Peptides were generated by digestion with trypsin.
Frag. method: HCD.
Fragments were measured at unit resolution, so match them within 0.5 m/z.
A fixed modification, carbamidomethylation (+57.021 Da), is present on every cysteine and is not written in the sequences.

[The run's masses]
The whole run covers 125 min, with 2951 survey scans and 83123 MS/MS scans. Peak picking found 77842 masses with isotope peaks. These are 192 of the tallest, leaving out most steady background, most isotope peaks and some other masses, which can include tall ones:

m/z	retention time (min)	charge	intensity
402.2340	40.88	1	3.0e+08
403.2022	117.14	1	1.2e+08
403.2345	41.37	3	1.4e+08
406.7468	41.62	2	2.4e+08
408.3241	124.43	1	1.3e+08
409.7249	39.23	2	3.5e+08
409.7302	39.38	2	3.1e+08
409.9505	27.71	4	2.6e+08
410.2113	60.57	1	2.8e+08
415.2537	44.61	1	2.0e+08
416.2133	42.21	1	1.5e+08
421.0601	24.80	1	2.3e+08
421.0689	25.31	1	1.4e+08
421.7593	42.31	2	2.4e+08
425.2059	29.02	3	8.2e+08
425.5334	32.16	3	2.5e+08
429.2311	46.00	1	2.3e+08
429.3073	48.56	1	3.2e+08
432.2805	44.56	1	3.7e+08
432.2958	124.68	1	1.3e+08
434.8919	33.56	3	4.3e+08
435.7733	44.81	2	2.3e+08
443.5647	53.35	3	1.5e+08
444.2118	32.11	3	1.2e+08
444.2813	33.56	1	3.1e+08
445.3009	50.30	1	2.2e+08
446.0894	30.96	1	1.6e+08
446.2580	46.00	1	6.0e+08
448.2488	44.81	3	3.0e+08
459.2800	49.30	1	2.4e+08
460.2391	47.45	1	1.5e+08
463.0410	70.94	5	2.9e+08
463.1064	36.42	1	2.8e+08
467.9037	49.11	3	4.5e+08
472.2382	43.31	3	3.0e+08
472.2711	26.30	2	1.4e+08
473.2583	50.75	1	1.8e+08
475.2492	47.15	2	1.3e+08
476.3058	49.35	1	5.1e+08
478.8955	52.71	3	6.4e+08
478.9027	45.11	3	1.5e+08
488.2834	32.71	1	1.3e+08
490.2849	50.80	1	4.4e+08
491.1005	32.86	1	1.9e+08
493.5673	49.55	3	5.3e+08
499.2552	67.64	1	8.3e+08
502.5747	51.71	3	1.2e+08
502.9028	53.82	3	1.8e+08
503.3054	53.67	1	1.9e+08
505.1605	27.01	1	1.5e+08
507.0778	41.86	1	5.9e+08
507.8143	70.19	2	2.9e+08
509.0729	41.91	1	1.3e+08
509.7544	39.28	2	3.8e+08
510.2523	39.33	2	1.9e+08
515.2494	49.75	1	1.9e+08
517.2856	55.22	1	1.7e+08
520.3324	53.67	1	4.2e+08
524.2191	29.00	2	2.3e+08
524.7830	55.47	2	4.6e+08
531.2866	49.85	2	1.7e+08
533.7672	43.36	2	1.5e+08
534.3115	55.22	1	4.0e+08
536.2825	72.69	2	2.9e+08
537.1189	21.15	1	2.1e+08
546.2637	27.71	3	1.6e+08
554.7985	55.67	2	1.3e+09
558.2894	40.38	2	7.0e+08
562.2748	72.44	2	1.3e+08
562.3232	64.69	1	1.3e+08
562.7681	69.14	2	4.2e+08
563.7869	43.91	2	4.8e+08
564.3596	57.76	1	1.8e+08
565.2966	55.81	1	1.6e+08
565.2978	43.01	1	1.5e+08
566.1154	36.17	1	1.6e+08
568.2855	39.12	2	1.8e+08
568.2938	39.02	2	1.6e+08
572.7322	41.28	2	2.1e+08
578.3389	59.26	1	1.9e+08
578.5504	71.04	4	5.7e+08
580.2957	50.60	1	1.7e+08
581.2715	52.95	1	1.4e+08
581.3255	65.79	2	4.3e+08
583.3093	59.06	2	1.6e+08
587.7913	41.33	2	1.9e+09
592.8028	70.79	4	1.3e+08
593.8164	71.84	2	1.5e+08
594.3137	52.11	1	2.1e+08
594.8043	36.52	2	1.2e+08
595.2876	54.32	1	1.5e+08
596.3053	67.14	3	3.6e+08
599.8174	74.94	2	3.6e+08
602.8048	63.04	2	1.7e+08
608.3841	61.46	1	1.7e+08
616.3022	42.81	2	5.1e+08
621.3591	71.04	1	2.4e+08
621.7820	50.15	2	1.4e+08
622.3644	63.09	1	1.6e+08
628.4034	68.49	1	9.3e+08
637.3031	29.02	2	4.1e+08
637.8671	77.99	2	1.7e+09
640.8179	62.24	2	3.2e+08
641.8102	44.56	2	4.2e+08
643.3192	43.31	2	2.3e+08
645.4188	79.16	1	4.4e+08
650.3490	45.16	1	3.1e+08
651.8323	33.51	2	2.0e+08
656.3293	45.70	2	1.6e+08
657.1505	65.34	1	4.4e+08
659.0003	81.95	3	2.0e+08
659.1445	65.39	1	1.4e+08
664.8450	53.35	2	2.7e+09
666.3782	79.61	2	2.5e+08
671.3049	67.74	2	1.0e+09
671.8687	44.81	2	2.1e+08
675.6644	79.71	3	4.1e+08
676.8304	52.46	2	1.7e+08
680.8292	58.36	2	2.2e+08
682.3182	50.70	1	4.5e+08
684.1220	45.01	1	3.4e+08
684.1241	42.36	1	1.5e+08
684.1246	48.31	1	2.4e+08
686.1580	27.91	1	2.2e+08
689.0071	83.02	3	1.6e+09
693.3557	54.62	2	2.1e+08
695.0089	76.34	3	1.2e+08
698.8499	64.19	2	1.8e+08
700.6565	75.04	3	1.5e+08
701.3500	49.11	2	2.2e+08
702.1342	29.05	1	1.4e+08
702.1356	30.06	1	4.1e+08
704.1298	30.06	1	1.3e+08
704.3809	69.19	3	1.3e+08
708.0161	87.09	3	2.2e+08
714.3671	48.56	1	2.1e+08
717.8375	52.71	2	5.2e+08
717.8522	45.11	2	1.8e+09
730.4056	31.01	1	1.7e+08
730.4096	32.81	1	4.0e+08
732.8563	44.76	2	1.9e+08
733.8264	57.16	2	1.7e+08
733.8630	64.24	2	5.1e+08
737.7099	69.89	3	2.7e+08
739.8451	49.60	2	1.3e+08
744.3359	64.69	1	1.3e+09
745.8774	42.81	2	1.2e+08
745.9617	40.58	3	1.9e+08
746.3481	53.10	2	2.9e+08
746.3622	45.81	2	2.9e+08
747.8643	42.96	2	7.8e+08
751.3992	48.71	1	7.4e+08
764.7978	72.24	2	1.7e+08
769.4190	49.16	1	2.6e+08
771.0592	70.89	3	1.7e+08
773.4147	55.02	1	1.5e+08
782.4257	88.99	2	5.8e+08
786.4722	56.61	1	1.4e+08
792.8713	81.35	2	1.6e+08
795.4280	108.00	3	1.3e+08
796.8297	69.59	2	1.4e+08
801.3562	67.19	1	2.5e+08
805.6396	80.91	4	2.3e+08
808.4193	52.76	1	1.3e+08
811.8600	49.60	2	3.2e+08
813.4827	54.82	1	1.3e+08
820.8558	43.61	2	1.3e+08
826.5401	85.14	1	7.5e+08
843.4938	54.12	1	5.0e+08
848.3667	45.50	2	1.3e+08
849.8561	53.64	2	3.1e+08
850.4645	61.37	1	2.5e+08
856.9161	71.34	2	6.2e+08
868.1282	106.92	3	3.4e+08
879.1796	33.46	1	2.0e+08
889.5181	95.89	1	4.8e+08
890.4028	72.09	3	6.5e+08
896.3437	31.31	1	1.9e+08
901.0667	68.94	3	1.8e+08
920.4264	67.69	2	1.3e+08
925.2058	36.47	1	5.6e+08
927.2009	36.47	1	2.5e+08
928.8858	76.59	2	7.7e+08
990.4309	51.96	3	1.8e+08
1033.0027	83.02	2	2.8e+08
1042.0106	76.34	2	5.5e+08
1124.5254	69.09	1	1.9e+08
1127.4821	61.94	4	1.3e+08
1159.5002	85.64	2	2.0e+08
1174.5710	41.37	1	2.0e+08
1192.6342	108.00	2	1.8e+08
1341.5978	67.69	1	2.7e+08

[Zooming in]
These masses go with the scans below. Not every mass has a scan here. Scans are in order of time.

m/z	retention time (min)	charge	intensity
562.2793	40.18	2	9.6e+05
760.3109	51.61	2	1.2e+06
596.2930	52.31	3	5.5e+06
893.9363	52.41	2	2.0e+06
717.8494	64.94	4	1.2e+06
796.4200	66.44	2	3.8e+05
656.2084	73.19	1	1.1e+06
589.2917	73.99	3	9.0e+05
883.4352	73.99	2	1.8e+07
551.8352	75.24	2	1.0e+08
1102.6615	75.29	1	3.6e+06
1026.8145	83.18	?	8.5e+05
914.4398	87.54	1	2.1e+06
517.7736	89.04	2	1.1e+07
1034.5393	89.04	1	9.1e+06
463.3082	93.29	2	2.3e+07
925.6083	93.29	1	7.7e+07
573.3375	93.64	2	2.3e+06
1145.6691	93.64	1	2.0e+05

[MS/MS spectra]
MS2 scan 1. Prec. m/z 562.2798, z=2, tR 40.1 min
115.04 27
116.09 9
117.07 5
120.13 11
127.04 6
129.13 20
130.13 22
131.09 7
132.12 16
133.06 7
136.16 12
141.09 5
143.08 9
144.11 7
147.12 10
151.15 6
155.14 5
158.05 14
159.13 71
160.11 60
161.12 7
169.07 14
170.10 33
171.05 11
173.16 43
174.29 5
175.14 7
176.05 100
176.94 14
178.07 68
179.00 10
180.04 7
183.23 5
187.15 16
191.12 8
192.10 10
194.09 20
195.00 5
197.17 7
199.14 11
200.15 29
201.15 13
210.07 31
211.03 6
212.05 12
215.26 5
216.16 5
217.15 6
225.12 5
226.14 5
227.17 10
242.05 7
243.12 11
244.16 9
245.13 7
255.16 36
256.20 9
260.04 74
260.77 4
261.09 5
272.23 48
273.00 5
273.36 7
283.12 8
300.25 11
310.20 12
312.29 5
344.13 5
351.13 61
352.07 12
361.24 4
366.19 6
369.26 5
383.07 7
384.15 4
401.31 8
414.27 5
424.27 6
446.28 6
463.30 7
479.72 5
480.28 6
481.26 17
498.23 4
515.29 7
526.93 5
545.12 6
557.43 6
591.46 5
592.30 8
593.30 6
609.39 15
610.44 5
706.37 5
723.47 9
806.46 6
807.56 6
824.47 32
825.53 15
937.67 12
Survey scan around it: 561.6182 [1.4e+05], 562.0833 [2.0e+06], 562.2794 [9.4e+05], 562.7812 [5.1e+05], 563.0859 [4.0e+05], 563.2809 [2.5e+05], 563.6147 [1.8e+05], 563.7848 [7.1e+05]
Hits:
* WLTNQGNYK, probability 99%
Fragment assignments: 272.23 (a2); 824.47 (y7); 130.13 (y1-NH3); 129.13 (y1-H2O); 481.26 (y4); 609.39 (y5); 825.53 (y7 M+1); 136.16 (immonium Y); 937.67 (y8); 310.20 (y2); 300.25 (b2); 147.12 (y1); 723.47 (y6); 401.31 (b3); 592.30 (y5-NH3); 515.29 (b4); 424.27 (y3); 806.46 (y7-H2O); 610.44 (y5 M+1); 706.37 (y6-NH3); 498.23 (b4-NH3)

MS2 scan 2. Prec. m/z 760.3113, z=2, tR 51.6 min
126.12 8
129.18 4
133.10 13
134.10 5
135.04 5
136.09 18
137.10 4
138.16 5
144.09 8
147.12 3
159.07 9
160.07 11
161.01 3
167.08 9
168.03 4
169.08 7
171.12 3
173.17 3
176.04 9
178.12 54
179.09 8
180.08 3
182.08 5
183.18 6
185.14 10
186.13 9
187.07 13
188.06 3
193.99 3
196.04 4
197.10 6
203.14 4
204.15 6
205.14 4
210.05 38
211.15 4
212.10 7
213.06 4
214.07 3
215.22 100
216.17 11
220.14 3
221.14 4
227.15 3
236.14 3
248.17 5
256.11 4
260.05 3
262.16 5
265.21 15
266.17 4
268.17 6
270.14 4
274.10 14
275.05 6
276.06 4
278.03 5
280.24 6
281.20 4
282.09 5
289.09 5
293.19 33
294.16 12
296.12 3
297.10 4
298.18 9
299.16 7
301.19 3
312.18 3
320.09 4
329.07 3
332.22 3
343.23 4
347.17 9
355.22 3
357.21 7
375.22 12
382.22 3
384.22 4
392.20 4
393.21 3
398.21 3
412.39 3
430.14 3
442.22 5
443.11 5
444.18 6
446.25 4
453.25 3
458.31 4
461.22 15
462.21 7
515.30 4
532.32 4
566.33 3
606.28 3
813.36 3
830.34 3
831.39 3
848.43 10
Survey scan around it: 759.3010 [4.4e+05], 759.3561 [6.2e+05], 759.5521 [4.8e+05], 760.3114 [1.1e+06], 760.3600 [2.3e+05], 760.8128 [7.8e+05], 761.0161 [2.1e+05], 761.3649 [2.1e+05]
Hits:
* DACQGDSGGPLSCPV, probability 99%
Fragment assignments: 215.22 (y2); 187.07 (b2); 375.22 (y3); 848.43 (b9); 159.07 (a2); 347.17 (b3); 169.08 (b2-H2O); 357.21 (y3-H2O); 532.32 (b5); 515.30 (b5-NH3); 830.34 (b9-H2O)

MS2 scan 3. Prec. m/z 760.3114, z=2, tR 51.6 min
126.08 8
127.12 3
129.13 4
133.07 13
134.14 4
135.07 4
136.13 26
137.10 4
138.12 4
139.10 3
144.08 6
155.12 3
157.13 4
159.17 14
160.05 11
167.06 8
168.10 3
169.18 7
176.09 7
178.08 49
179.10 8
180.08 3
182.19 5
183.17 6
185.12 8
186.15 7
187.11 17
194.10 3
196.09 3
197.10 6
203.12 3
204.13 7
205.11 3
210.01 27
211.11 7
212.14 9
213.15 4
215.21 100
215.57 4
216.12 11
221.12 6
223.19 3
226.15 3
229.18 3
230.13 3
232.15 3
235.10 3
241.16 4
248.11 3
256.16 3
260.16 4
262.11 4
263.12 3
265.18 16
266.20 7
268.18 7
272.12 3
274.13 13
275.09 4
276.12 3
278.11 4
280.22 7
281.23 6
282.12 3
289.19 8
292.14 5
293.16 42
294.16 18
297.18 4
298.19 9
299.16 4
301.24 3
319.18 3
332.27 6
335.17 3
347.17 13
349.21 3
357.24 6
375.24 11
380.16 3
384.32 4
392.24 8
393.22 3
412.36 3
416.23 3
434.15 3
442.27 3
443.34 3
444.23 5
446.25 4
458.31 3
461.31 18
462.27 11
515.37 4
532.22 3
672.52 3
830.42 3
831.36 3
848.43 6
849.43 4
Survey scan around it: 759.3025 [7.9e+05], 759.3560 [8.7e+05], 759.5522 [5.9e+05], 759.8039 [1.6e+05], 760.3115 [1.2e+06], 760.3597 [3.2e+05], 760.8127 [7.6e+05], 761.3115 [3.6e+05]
The same precursor as scan 2 and at about the same time. Recurring here: that scan's b2, b3, b5, b9, y2 and y3.
Hits:
* DACQGDSGGPLSCPV, probability 99%
Fragment assignments: 215.21 (y2); 187.11 (b2); 159.17 (a2); 347.17 (b3); 375.24 (y3); 462.27 (y4); 169.18 (b2-H2O); 848.43 (b9); 357.24 (y3-H2O); 444.23 (y4-H2O); 849.43 (b9 M+1); 830.42 (b9-H2O); 319.18 (a3); 532.22 (b5)

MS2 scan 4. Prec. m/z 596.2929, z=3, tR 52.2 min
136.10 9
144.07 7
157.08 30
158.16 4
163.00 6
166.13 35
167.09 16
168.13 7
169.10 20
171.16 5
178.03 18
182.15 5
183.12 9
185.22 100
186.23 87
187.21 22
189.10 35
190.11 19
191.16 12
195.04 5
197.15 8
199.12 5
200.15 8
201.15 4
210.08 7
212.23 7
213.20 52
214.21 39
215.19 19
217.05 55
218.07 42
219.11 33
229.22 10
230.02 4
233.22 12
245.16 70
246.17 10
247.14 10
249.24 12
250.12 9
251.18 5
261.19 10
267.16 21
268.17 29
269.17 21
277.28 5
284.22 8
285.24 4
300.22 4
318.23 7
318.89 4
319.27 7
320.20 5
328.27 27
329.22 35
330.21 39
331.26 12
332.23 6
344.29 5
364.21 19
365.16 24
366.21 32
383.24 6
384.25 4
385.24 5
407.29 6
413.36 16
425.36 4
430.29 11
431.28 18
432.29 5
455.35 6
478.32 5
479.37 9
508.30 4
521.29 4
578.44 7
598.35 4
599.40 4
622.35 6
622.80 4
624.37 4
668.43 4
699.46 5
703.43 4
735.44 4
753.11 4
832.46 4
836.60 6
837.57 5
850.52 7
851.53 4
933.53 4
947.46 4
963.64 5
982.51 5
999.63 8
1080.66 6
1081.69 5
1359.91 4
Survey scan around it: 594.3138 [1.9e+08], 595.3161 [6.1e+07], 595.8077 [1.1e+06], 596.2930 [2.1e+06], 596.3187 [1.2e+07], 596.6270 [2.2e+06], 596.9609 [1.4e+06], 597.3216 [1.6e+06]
Hits:
* SPVFLYEDHTGKPAPE, probability 99%
Fragment assignments: 185.22 (b2); 245.16 (y2); 157.08 (a2); 431.28 (b4); 413.36 (y4 or b4-H2O); 136.10 (immonium Y); 284.22 (b3); 850.52 (y15++); 622.35 (y11++); 1080.66 (y10); 432.29 (b4 M+1); 1081.69 (y10 M+1); 699.46 (y7); 598.35 (y6)

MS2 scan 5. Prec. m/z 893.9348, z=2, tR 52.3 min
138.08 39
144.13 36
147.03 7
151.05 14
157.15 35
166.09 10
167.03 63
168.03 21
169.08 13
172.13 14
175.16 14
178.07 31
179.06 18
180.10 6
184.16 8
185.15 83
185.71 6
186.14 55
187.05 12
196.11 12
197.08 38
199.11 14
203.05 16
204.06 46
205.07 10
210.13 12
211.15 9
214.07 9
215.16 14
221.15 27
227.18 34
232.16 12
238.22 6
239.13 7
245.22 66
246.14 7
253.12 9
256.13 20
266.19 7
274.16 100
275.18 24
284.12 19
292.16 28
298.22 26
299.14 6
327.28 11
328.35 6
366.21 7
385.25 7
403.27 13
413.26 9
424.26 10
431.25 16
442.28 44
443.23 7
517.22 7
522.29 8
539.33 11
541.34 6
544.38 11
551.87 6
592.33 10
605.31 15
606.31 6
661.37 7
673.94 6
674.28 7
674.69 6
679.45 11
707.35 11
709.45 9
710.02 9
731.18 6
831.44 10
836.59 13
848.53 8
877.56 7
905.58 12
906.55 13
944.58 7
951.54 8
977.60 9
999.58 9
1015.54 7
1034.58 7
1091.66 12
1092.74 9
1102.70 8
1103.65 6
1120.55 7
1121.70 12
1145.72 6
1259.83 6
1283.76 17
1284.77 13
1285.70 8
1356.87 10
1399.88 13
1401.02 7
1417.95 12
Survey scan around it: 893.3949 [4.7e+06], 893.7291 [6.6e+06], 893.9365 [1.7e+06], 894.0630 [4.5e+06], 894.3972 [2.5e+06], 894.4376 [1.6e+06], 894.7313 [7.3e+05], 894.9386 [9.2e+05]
The same neutral mass as scan 4, in a different charge state and at about the same time. Recurring here: that scan's b2, b3, b4 and y2.
Hits:
* SPVFLYEDHTGKPAPE, probability 99%
Fragment assignments: 185.15 (b2); 245.22 (y2); 167.03 (b2-H2O); 157.15 (a2); 227.18 (y2-H2O); 298.22 (y3-H2O); 256.13 (a3); 284.12 (b3); 431.25 (b4); 403.27 (a4); 836.59 (b7 or y8); 707.35 (b6); 544.38 (b5); 1356.87 (y12 or b12-H2O); 413.26 (y4 or b4-H2O); 951.54 (y9 or b8); 266.19 (b3-H2O); 541.34 (y5)

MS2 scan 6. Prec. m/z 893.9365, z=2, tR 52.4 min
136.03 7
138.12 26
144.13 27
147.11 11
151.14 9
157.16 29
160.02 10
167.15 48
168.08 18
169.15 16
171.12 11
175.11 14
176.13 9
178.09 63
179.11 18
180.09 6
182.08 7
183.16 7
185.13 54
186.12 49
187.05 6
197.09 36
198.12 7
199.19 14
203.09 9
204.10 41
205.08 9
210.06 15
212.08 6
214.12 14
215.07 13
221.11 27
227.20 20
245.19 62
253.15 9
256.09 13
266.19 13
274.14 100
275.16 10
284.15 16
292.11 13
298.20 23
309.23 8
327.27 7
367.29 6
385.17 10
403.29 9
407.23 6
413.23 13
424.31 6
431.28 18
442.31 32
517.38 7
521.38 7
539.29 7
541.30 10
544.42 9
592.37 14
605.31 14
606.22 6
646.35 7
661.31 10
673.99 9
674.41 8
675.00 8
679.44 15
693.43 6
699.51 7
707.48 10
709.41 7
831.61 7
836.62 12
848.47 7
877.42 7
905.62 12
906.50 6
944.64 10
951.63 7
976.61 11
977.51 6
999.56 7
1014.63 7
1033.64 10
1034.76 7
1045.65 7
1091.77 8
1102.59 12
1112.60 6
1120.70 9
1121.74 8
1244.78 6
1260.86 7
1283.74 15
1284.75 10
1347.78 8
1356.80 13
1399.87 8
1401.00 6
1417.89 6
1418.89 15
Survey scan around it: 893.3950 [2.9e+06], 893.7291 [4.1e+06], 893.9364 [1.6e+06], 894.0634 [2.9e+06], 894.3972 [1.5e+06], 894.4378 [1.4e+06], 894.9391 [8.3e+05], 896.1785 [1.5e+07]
The same neutral mass as scan 4, at another charge and at about the same time. The peaks in common include scan 4's b2, b3, b4, y2 and y7.
Hits:
* SPVFLYEDHTGKPAPE, probability 99%
Fragment assignments: 245.19 (y2); 185.13 (b2); 167.15 (b2-H2O); 157.16 (a2); 298.20 (y3-H2O); 227.20 (y2-H2O); 431.28 (b4); 284.15 (b3); 256.09 (a3); 1356.80 (y12 or b12-H2O); 413.23 (y4 or b4-H2O); 266.19 (b3-H2O); 836.62 (b7 or y8); 707.48 (b6); 541.30 (y5); 403.29 (a4); 544.42 (b5); 699.51 (y7); 136.03 (immonium Y)

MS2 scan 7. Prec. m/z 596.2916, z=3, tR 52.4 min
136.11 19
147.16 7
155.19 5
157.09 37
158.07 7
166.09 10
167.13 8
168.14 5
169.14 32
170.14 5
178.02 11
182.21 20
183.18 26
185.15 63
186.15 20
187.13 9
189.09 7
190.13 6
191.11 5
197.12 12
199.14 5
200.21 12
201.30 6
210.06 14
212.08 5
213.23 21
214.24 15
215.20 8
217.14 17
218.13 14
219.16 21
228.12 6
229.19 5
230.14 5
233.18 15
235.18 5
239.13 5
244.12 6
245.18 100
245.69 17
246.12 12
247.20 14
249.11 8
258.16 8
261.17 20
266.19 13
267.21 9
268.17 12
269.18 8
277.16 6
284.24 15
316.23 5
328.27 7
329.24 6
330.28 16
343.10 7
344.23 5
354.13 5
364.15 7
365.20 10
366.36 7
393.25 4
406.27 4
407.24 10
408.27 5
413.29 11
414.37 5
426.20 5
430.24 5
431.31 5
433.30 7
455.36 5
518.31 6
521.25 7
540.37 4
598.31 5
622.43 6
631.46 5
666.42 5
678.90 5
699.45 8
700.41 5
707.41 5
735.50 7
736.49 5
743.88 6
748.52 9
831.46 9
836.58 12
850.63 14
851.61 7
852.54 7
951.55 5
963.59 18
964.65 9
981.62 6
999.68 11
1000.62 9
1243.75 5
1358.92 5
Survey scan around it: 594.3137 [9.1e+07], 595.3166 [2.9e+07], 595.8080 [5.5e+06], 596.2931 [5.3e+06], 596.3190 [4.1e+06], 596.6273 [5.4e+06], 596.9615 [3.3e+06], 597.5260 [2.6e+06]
The same neutral mass as scan 5, in a different charge state and at about the same time. The peaks in common include scan 5's b2, b3, b6 and y2.
Hits:
* SPVFLYEDHTGKPAPE, probability 99%
Fragment assignments: 245.18 (y2); 185.15 (b2); 157.09 (a2); 136.11 (immonium Y); 284.24 (b3); 850.63 (y15++); 266.19 (b3-H2O); 836.58 (y8 or b7); 413.29 (y4); 699.45 (y7); 622.43 (y11++); 316.23 (y3); 1243.75 (y11); 707.41 (b6); 598.31 (y6); 700.41 (y7 M+1)

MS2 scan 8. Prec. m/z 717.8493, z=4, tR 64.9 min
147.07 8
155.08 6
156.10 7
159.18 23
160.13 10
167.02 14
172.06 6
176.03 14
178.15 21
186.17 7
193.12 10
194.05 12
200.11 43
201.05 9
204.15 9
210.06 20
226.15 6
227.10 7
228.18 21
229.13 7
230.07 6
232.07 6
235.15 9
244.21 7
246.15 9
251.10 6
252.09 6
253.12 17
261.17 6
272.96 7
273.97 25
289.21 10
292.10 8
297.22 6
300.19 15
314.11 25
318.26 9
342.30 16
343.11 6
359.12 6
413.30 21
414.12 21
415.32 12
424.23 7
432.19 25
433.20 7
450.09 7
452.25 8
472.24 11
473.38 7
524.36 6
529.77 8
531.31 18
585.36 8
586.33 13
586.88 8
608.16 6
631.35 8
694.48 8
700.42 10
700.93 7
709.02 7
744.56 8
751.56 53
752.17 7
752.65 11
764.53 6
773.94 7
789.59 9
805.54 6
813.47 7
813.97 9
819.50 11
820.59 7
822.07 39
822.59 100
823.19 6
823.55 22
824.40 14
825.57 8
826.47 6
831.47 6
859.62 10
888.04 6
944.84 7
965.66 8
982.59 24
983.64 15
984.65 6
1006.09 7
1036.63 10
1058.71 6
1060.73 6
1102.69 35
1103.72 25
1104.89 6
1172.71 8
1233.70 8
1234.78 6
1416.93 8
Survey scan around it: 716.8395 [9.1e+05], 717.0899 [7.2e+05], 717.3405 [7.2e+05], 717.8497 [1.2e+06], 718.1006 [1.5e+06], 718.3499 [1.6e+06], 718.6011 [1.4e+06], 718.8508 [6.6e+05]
Hits:
* NINAKPGEPHLIDQDMLCAGYVNGNK, probability 99%
Fragment assignments: 822.59 (y8); 751.56 (y7); 200.11 (a2); 822.07 (b15++); 314.11 (a3); 432.19 (y4); 982.59 (y9); 413.30 (b4); 228.18 (b2); 210.06 (b2-H2O); 531.31 (y5); 342.30 (b3); 983.64 (y9 M+1); 300.19 (y3-H2O); 586.33 (b11++ or b16-H2O+++); 819.50 (y22+++); 700.42 (b13++); 318.26 (y3); 965.66 (y17-H2O++ or y9-NH3); 529.77 (b10++); 744.56 (y20+++); 147.07 (y1); 694.48 (y6); 433.20 (y4 M+1); 244.21 (y2-NH3); 261.17 (y2); 805.54 (y8-NH3); 764.53 (b14++); 1058.71 (b10); 524.36 (b5-NH3)

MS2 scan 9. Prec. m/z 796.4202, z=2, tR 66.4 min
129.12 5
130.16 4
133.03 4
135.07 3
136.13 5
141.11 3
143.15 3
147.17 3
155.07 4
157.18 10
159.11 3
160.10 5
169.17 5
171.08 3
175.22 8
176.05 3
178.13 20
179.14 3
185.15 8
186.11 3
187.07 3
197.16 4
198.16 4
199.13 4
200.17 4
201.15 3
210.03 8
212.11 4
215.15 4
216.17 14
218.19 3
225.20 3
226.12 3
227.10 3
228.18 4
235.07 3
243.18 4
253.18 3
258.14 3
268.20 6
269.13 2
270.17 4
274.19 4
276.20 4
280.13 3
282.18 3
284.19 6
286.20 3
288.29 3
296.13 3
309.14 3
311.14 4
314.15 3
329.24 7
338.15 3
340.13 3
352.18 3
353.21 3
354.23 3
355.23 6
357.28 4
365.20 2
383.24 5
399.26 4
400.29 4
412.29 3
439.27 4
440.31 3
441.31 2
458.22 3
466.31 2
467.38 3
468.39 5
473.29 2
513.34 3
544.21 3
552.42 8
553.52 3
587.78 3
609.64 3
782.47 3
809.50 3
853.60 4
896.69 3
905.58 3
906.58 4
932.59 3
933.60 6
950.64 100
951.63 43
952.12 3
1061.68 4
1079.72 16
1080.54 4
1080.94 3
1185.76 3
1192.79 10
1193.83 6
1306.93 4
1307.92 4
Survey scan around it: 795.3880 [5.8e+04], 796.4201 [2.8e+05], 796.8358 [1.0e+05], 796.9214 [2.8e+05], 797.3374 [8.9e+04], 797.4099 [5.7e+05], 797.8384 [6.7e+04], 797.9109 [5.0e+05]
Hits:
* ALTNLEPATEYTLR, probability 99%
Fragment assignments: 950.64 (y8); 951.63 (y8 M+1); 1079.72 (y9); 1192.79 (y10); 157.18 (a2 or y1-H2O); 185.15 (b2); 175.22 (y1); 552.42 (y4); 933.60 (y8-NH3); 268.20 (b3-H2O); 1193.83 (y10 M+1); 136.13 (immonium Y); 383.24 (b4-NH3); 400.29 (b4); 1080.54 (y9 M+1); 1061.68 (y9-H2O); 853.60 (y7); 286.20 (b3); 288.29 (y2); 1185.76 (b11-H2O); 782.47 (y6); 932.59 (y8-H2O); 513.34 (b5); 553.52 (y4 M+1)

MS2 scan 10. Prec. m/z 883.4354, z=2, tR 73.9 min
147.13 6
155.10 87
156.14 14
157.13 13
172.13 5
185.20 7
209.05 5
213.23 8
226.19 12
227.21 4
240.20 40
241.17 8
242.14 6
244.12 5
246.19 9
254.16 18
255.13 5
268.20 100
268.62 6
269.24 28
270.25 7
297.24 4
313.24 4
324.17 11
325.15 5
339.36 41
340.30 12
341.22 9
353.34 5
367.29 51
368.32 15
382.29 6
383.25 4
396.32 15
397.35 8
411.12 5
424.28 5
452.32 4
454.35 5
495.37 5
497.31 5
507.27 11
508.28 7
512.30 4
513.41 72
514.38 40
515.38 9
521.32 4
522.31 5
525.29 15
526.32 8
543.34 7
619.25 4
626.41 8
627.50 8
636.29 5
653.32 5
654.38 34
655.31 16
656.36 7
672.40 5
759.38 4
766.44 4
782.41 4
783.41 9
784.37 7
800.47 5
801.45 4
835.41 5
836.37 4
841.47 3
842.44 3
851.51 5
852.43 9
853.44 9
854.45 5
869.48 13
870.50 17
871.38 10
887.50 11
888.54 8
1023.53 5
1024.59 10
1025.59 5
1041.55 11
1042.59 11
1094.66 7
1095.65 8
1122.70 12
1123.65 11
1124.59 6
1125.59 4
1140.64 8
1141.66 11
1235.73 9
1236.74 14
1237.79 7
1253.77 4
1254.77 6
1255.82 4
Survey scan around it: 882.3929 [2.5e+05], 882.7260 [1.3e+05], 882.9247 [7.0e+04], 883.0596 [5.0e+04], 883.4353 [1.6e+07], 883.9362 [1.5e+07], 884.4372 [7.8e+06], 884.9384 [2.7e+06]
Hits:
* QPDSNEESPGVIPGIVGA, probability 99%
Fragment assignments: 513.41 (y6); 654.38 (b6-NH3); 870.50 (b8-NH3); 655.31 (b6-NH3 M+1); 525.29 (b5-NH3); 1236.74 (b12-NH3); 869.48 (b8-H2O); 1122.70 (b11-H2O); 226.19 (b2); 1041.55 (b10); 324.17 (b3-NH3); 1123.65 (b11-H2O M+1); 887.50 (b8); 1024.59 (b10-NH3); 871.38 (b8-NH3 M+1); 246.19 (y3); 783.41 (b7-NH3); 1235.73 (b12-H2O); 1095.65 (y12); 626.41 (y7); 1140.64 (b11); 1237.79 (b12-NH3 M+1); 147.13 (y2); 209.05 (b2-NH3); 495.37 (y6-H2O); 1023.53 (b10-H2O); 411.12 (b4-NH3); 1025.59 (b10-NH3 M+1); 800.47 (b7); 653.32 (b6-H2O); 313.24 (a3); 1253.77 (b12)

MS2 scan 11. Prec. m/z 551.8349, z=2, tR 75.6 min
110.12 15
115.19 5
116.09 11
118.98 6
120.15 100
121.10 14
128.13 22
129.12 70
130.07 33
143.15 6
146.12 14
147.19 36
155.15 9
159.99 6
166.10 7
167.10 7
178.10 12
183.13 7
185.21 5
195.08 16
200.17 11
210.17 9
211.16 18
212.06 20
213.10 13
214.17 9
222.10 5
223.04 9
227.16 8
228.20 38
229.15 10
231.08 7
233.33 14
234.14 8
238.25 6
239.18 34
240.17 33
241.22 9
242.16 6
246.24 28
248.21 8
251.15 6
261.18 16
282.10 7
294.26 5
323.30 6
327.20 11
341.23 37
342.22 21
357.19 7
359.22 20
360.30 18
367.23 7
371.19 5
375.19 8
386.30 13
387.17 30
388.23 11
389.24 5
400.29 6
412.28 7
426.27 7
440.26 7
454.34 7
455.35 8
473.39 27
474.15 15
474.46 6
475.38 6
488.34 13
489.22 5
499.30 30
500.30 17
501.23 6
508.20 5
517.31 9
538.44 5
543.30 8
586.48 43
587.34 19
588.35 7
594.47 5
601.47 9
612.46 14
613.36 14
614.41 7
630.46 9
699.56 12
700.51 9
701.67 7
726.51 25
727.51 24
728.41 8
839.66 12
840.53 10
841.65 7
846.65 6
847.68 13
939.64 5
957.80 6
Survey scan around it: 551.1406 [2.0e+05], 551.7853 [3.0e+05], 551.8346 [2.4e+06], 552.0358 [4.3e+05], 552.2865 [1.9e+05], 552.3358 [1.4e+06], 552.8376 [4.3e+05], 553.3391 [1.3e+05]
Hits:
* QQFLINLVK, probability 99%
Fragment assignments: 120.15 (immonium F); 129.12 (y1-H2O); 586.48 (y5); 228.20 (y2-H2O); 341.23 (y3-H2O); 147.19 (y1); 239.18 (b2-H2O); 387.17 (b3-NH3); 499.30 (b4-H2O); 246.24 (y2); 473.39 (y4); 726.51 (b6-H2O); 359.22 (y3); 587.34 (y5 M+1); 612.46 (b5-H2O); 386.30 (b3-H2O); 699.56 (y6); 388.23 (b3-NH3 M+1); 517.31 (b4); 630.46 (b5); 846.65 (y7); 939.64 (b8-NH3)

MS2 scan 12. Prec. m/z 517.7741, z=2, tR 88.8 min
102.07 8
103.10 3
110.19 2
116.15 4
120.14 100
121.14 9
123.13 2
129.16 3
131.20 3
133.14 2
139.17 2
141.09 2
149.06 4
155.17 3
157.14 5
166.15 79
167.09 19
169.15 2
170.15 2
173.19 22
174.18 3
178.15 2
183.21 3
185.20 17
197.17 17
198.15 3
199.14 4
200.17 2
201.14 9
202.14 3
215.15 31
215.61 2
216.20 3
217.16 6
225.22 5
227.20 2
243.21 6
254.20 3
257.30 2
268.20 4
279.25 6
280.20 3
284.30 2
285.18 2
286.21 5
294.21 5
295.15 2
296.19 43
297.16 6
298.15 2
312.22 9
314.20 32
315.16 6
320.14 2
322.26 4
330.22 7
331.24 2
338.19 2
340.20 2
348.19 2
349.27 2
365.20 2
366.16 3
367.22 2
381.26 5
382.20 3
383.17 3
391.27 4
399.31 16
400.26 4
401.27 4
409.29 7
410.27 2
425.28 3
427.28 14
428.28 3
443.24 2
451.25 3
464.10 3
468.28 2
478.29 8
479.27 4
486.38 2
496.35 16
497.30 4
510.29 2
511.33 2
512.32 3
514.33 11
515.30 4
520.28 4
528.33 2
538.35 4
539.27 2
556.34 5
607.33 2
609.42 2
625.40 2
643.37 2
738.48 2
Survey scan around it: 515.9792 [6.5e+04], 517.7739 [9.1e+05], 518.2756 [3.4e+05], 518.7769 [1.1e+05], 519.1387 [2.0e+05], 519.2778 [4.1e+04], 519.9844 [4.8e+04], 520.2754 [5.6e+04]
Hits:
* ELPSEISIF, probability 99%
Fragment assignments: 120.14 (immonium F); 166.15 (y1); 215.15 (a2); 399.31 (a4); 427.28 (b4); 312.22 (a3); 102.07 (a1); 409.29 (b4-H2O); 243.21 (b2); 279.25 (y2); 225.22 (b2-H2O); 556.34 (b5); 538.35 (b5-H2O); 322.26 (b3-H2O); 366.16 (y3); 428.28 (b4 M+1); 410.27 (b4-H2O M+1); 738.48 (b7-H2O); 539.27 (b5-H2O M+1)

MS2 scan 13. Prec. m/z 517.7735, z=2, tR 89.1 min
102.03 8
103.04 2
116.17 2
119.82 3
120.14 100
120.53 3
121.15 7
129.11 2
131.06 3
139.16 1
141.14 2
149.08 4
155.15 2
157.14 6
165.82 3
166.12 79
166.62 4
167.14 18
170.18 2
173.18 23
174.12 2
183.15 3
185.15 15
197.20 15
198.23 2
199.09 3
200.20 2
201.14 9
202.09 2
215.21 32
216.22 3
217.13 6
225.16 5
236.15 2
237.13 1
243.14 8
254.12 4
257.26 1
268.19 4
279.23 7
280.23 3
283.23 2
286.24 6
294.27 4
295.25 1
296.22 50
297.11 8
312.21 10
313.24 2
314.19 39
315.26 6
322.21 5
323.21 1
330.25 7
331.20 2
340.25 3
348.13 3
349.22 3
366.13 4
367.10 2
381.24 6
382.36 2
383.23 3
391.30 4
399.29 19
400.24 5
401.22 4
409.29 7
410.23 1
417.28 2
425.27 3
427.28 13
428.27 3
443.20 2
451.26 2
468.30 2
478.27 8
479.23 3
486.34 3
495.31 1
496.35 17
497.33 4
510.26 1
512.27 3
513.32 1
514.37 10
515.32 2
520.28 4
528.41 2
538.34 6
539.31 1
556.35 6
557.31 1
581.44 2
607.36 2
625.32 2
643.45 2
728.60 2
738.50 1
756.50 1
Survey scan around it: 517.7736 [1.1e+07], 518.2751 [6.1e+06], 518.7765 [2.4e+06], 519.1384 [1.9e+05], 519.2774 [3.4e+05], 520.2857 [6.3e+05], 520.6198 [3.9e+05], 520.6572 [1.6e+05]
The same precursor as scan 12 and at about the same time. Recurring here: that scan's b2, b4, b5, y1 and y2.
Hits:
* ELPSEISIF, probability 99%
Fragment assignments: 120.14 (immonium F); 166.12 (y1); 215.21 (a2); 399.29 (a4); 427.28 (b4); 312.21 (a3); 243.14 (b2); 102.03 (a1); 409.29 (b4-H2O); 279.23 (y2); 556.35 (b5); 538.34 (b5-H2O); 225.16 (b2-H2O); 322.21 (b3-H2O); 428.27 (b4 M+1); 340.25 (b3); 539.31 (b5-H2O M+1); 557.31 (b5 M+1); 410.23 (b4-H2O M+1)

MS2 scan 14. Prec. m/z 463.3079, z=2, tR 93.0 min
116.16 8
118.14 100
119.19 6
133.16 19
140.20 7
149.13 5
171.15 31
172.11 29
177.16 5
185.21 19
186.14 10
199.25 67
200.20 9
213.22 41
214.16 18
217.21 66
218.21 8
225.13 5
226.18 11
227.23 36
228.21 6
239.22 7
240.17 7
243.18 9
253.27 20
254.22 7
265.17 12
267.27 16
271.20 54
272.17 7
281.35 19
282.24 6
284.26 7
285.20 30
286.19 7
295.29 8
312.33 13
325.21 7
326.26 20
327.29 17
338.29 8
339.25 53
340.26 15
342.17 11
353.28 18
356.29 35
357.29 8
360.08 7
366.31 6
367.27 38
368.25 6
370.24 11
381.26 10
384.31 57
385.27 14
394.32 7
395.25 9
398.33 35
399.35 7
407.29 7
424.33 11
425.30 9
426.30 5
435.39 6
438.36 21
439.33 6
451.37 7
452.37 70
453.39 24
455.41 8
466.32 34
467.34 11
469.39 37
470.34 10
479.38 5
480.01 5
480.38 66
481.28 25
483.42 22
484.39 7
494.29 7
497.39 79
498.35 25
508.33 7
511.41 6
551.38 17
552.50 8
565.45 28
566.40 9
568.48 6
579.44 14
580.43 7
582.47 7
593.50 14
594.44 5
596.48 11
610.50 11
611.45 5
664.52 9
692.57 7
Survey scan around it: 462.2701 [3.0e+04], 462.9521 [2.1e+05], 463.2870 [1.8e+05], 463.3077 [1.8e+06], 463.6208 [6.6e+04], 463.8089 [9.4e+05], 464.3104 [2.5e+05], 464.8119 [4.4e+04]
Hits:
* LLGNVLVVV, probability 99%
Fragment assignments: 118.14 (y1); 497.39 (b5); 199.25 (a2); 217.21 (y2); 227.23 (b2); 398.33 (b4); 498.35 (b5 M+1); 610.50 (b6); 381.26 (b4-NH3); 284.26 (b3); 582.47 (a6); 399.35 (b4 M+1); 692.57 (b7-NH3); 479.38 (b5-H2O); 611.45 (b6 M+1)

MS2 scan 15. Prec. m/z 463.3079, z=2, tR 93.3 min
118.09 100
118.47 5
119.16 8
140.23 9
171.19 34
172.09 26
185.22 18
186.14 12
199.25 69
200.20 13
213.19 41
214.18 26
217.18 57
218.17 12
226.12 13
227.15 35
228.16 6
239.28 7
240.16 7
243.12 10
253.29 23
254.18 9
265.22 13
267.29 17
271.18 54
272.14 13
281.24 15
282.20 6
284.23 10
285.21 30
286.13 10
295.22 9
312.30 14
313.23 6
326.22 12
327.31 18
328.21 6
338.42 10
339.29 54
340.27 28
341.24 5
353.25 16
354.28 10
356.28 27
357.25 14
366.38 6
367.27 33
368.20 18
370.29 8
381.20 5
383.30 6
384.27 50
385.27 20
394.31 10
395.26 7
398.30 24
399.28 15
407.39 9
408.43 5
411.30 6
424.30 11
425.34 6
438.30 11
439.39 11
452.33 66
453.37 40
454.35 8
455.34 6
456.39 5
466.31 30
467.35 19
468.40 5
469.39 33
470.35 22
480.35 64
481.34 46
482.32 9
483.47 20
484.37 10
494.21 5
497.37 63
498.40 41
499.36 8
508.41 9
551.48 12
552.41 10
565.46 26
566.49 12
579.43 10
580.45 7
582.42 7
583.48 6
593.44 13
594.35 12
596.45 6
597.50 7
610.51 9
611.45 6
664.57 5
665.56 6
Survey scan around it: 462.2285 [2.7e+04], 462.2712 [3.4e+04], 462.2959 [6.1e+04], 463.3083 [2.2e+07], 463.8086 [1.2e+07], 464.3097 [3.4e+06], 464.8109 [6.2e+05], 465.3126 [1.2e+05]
The same precursor as scan 14 and at about the same time. Recurring here: that scan's b2, b3, b4, b5, b6, y1 and y2.
Hits:
* LLGNVLVVV, probability 99%
Fragment assignments: 118.09 (y1); 199.25 (a2 or y2-H2O); 497.37 (b5); 217.18 (y2); 227.15 (b2); 398.30 (b4); 284.23 (b3); 610.51 (b6); 370.29 (a4); 582.42 (a6); 411.30 (y4-H2O); 381.20 (b4-NH3)

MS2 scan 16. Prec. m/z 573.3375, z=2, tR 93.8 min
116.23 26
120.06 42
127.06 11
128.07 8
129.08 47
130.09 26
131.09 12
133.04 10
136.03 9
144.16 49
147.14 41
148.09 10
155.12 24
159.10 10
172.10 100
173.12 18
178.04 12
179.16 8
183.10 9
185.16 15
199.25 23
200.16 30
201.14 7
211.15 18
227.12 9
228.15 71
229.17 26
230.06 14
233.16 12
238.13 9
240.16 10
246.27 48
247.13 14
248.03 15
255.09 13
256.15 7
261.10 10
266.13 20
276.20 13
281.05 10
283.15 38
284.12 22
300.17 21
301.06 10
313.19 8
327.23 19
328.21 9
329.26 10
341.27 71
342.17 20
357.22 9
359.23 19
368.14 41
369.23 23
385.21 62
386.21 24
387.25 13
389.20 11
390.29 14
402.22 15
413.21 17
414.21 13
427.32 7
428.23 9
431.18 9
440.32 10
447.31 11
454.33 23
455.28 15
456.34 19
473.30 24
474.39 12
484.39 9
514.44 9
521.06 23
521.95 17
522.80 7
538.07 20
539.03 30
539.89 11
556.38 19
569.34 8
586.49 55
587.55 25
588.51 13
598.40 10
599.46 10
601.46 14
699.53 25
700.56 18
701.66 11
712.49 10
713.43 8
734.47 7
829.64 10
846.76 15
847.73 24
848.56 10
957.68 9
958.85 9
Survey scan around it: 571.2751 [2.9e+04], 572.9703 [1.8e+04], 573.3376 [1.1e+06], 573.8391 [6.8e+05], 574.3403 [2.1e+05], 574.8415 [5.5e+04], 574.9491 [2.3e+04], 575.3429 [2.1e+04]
Compared with scan 11, this peptide measures about 43.01 Da heavier. Recurring here: scan 11's y1, y2, y3, y4, y5 and y6.
Hits:
* (carb)-QQFLINLVK, probability 90%
Fragment assignments: 172.10 (b1); 228.15 (y2-H2O); 341.27 (y3-H2O); 586.49 (y5); 144.16 (a1); 246.27 (y2); 129.08 (y1-H2O); 120.06 (immonium F); 147.14 (y1); 283.15 (b2-NH3); 699.53 (y6); 587.55 (y5 M+1); 473.30 (y4); 300.17 (b2); 456.34 (y4-NH3); 359.23 (y3); 447.31 (b3); 569.34 (y5-NH3)

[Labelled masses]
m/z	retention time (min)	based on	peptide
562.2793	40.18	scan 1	WLTNQGNYK
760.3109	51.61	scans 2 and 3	DACQGDSGGPLSCPV
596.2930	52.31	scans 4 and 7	SPVFLYEDHTGKPAPE
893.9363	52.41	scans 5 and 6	SPVFLYEDHTGKPAPE
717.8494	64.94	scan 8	NINAKPGEPHLIDQDMLCAGYVNGNK
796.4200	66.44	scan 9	ALTNLEPATEYTLR
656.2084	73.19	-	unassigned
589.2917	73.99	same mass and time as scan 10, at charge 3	QPDSNEESPGVIPGIVGA
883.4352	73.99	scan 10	QPDSNEESPGVIPGIVGA
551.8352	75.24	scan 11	QQFLINLVK
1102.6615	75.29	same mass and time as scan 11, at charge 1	QQFLINLVK
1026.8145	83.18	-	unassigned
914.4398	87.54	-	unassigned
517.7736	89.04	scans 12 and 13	ELPSEISIF
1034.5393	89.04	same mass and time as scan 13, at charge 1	ELPSEISIF
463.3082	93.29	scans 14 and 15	LLGNVLVVV
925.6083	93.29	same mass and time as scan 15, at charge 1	LLGNVLVVV
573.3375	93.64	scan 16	(carb)-QQFLINLVK
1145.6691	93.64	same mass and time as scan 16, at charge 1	(carb)-QQFLINLVK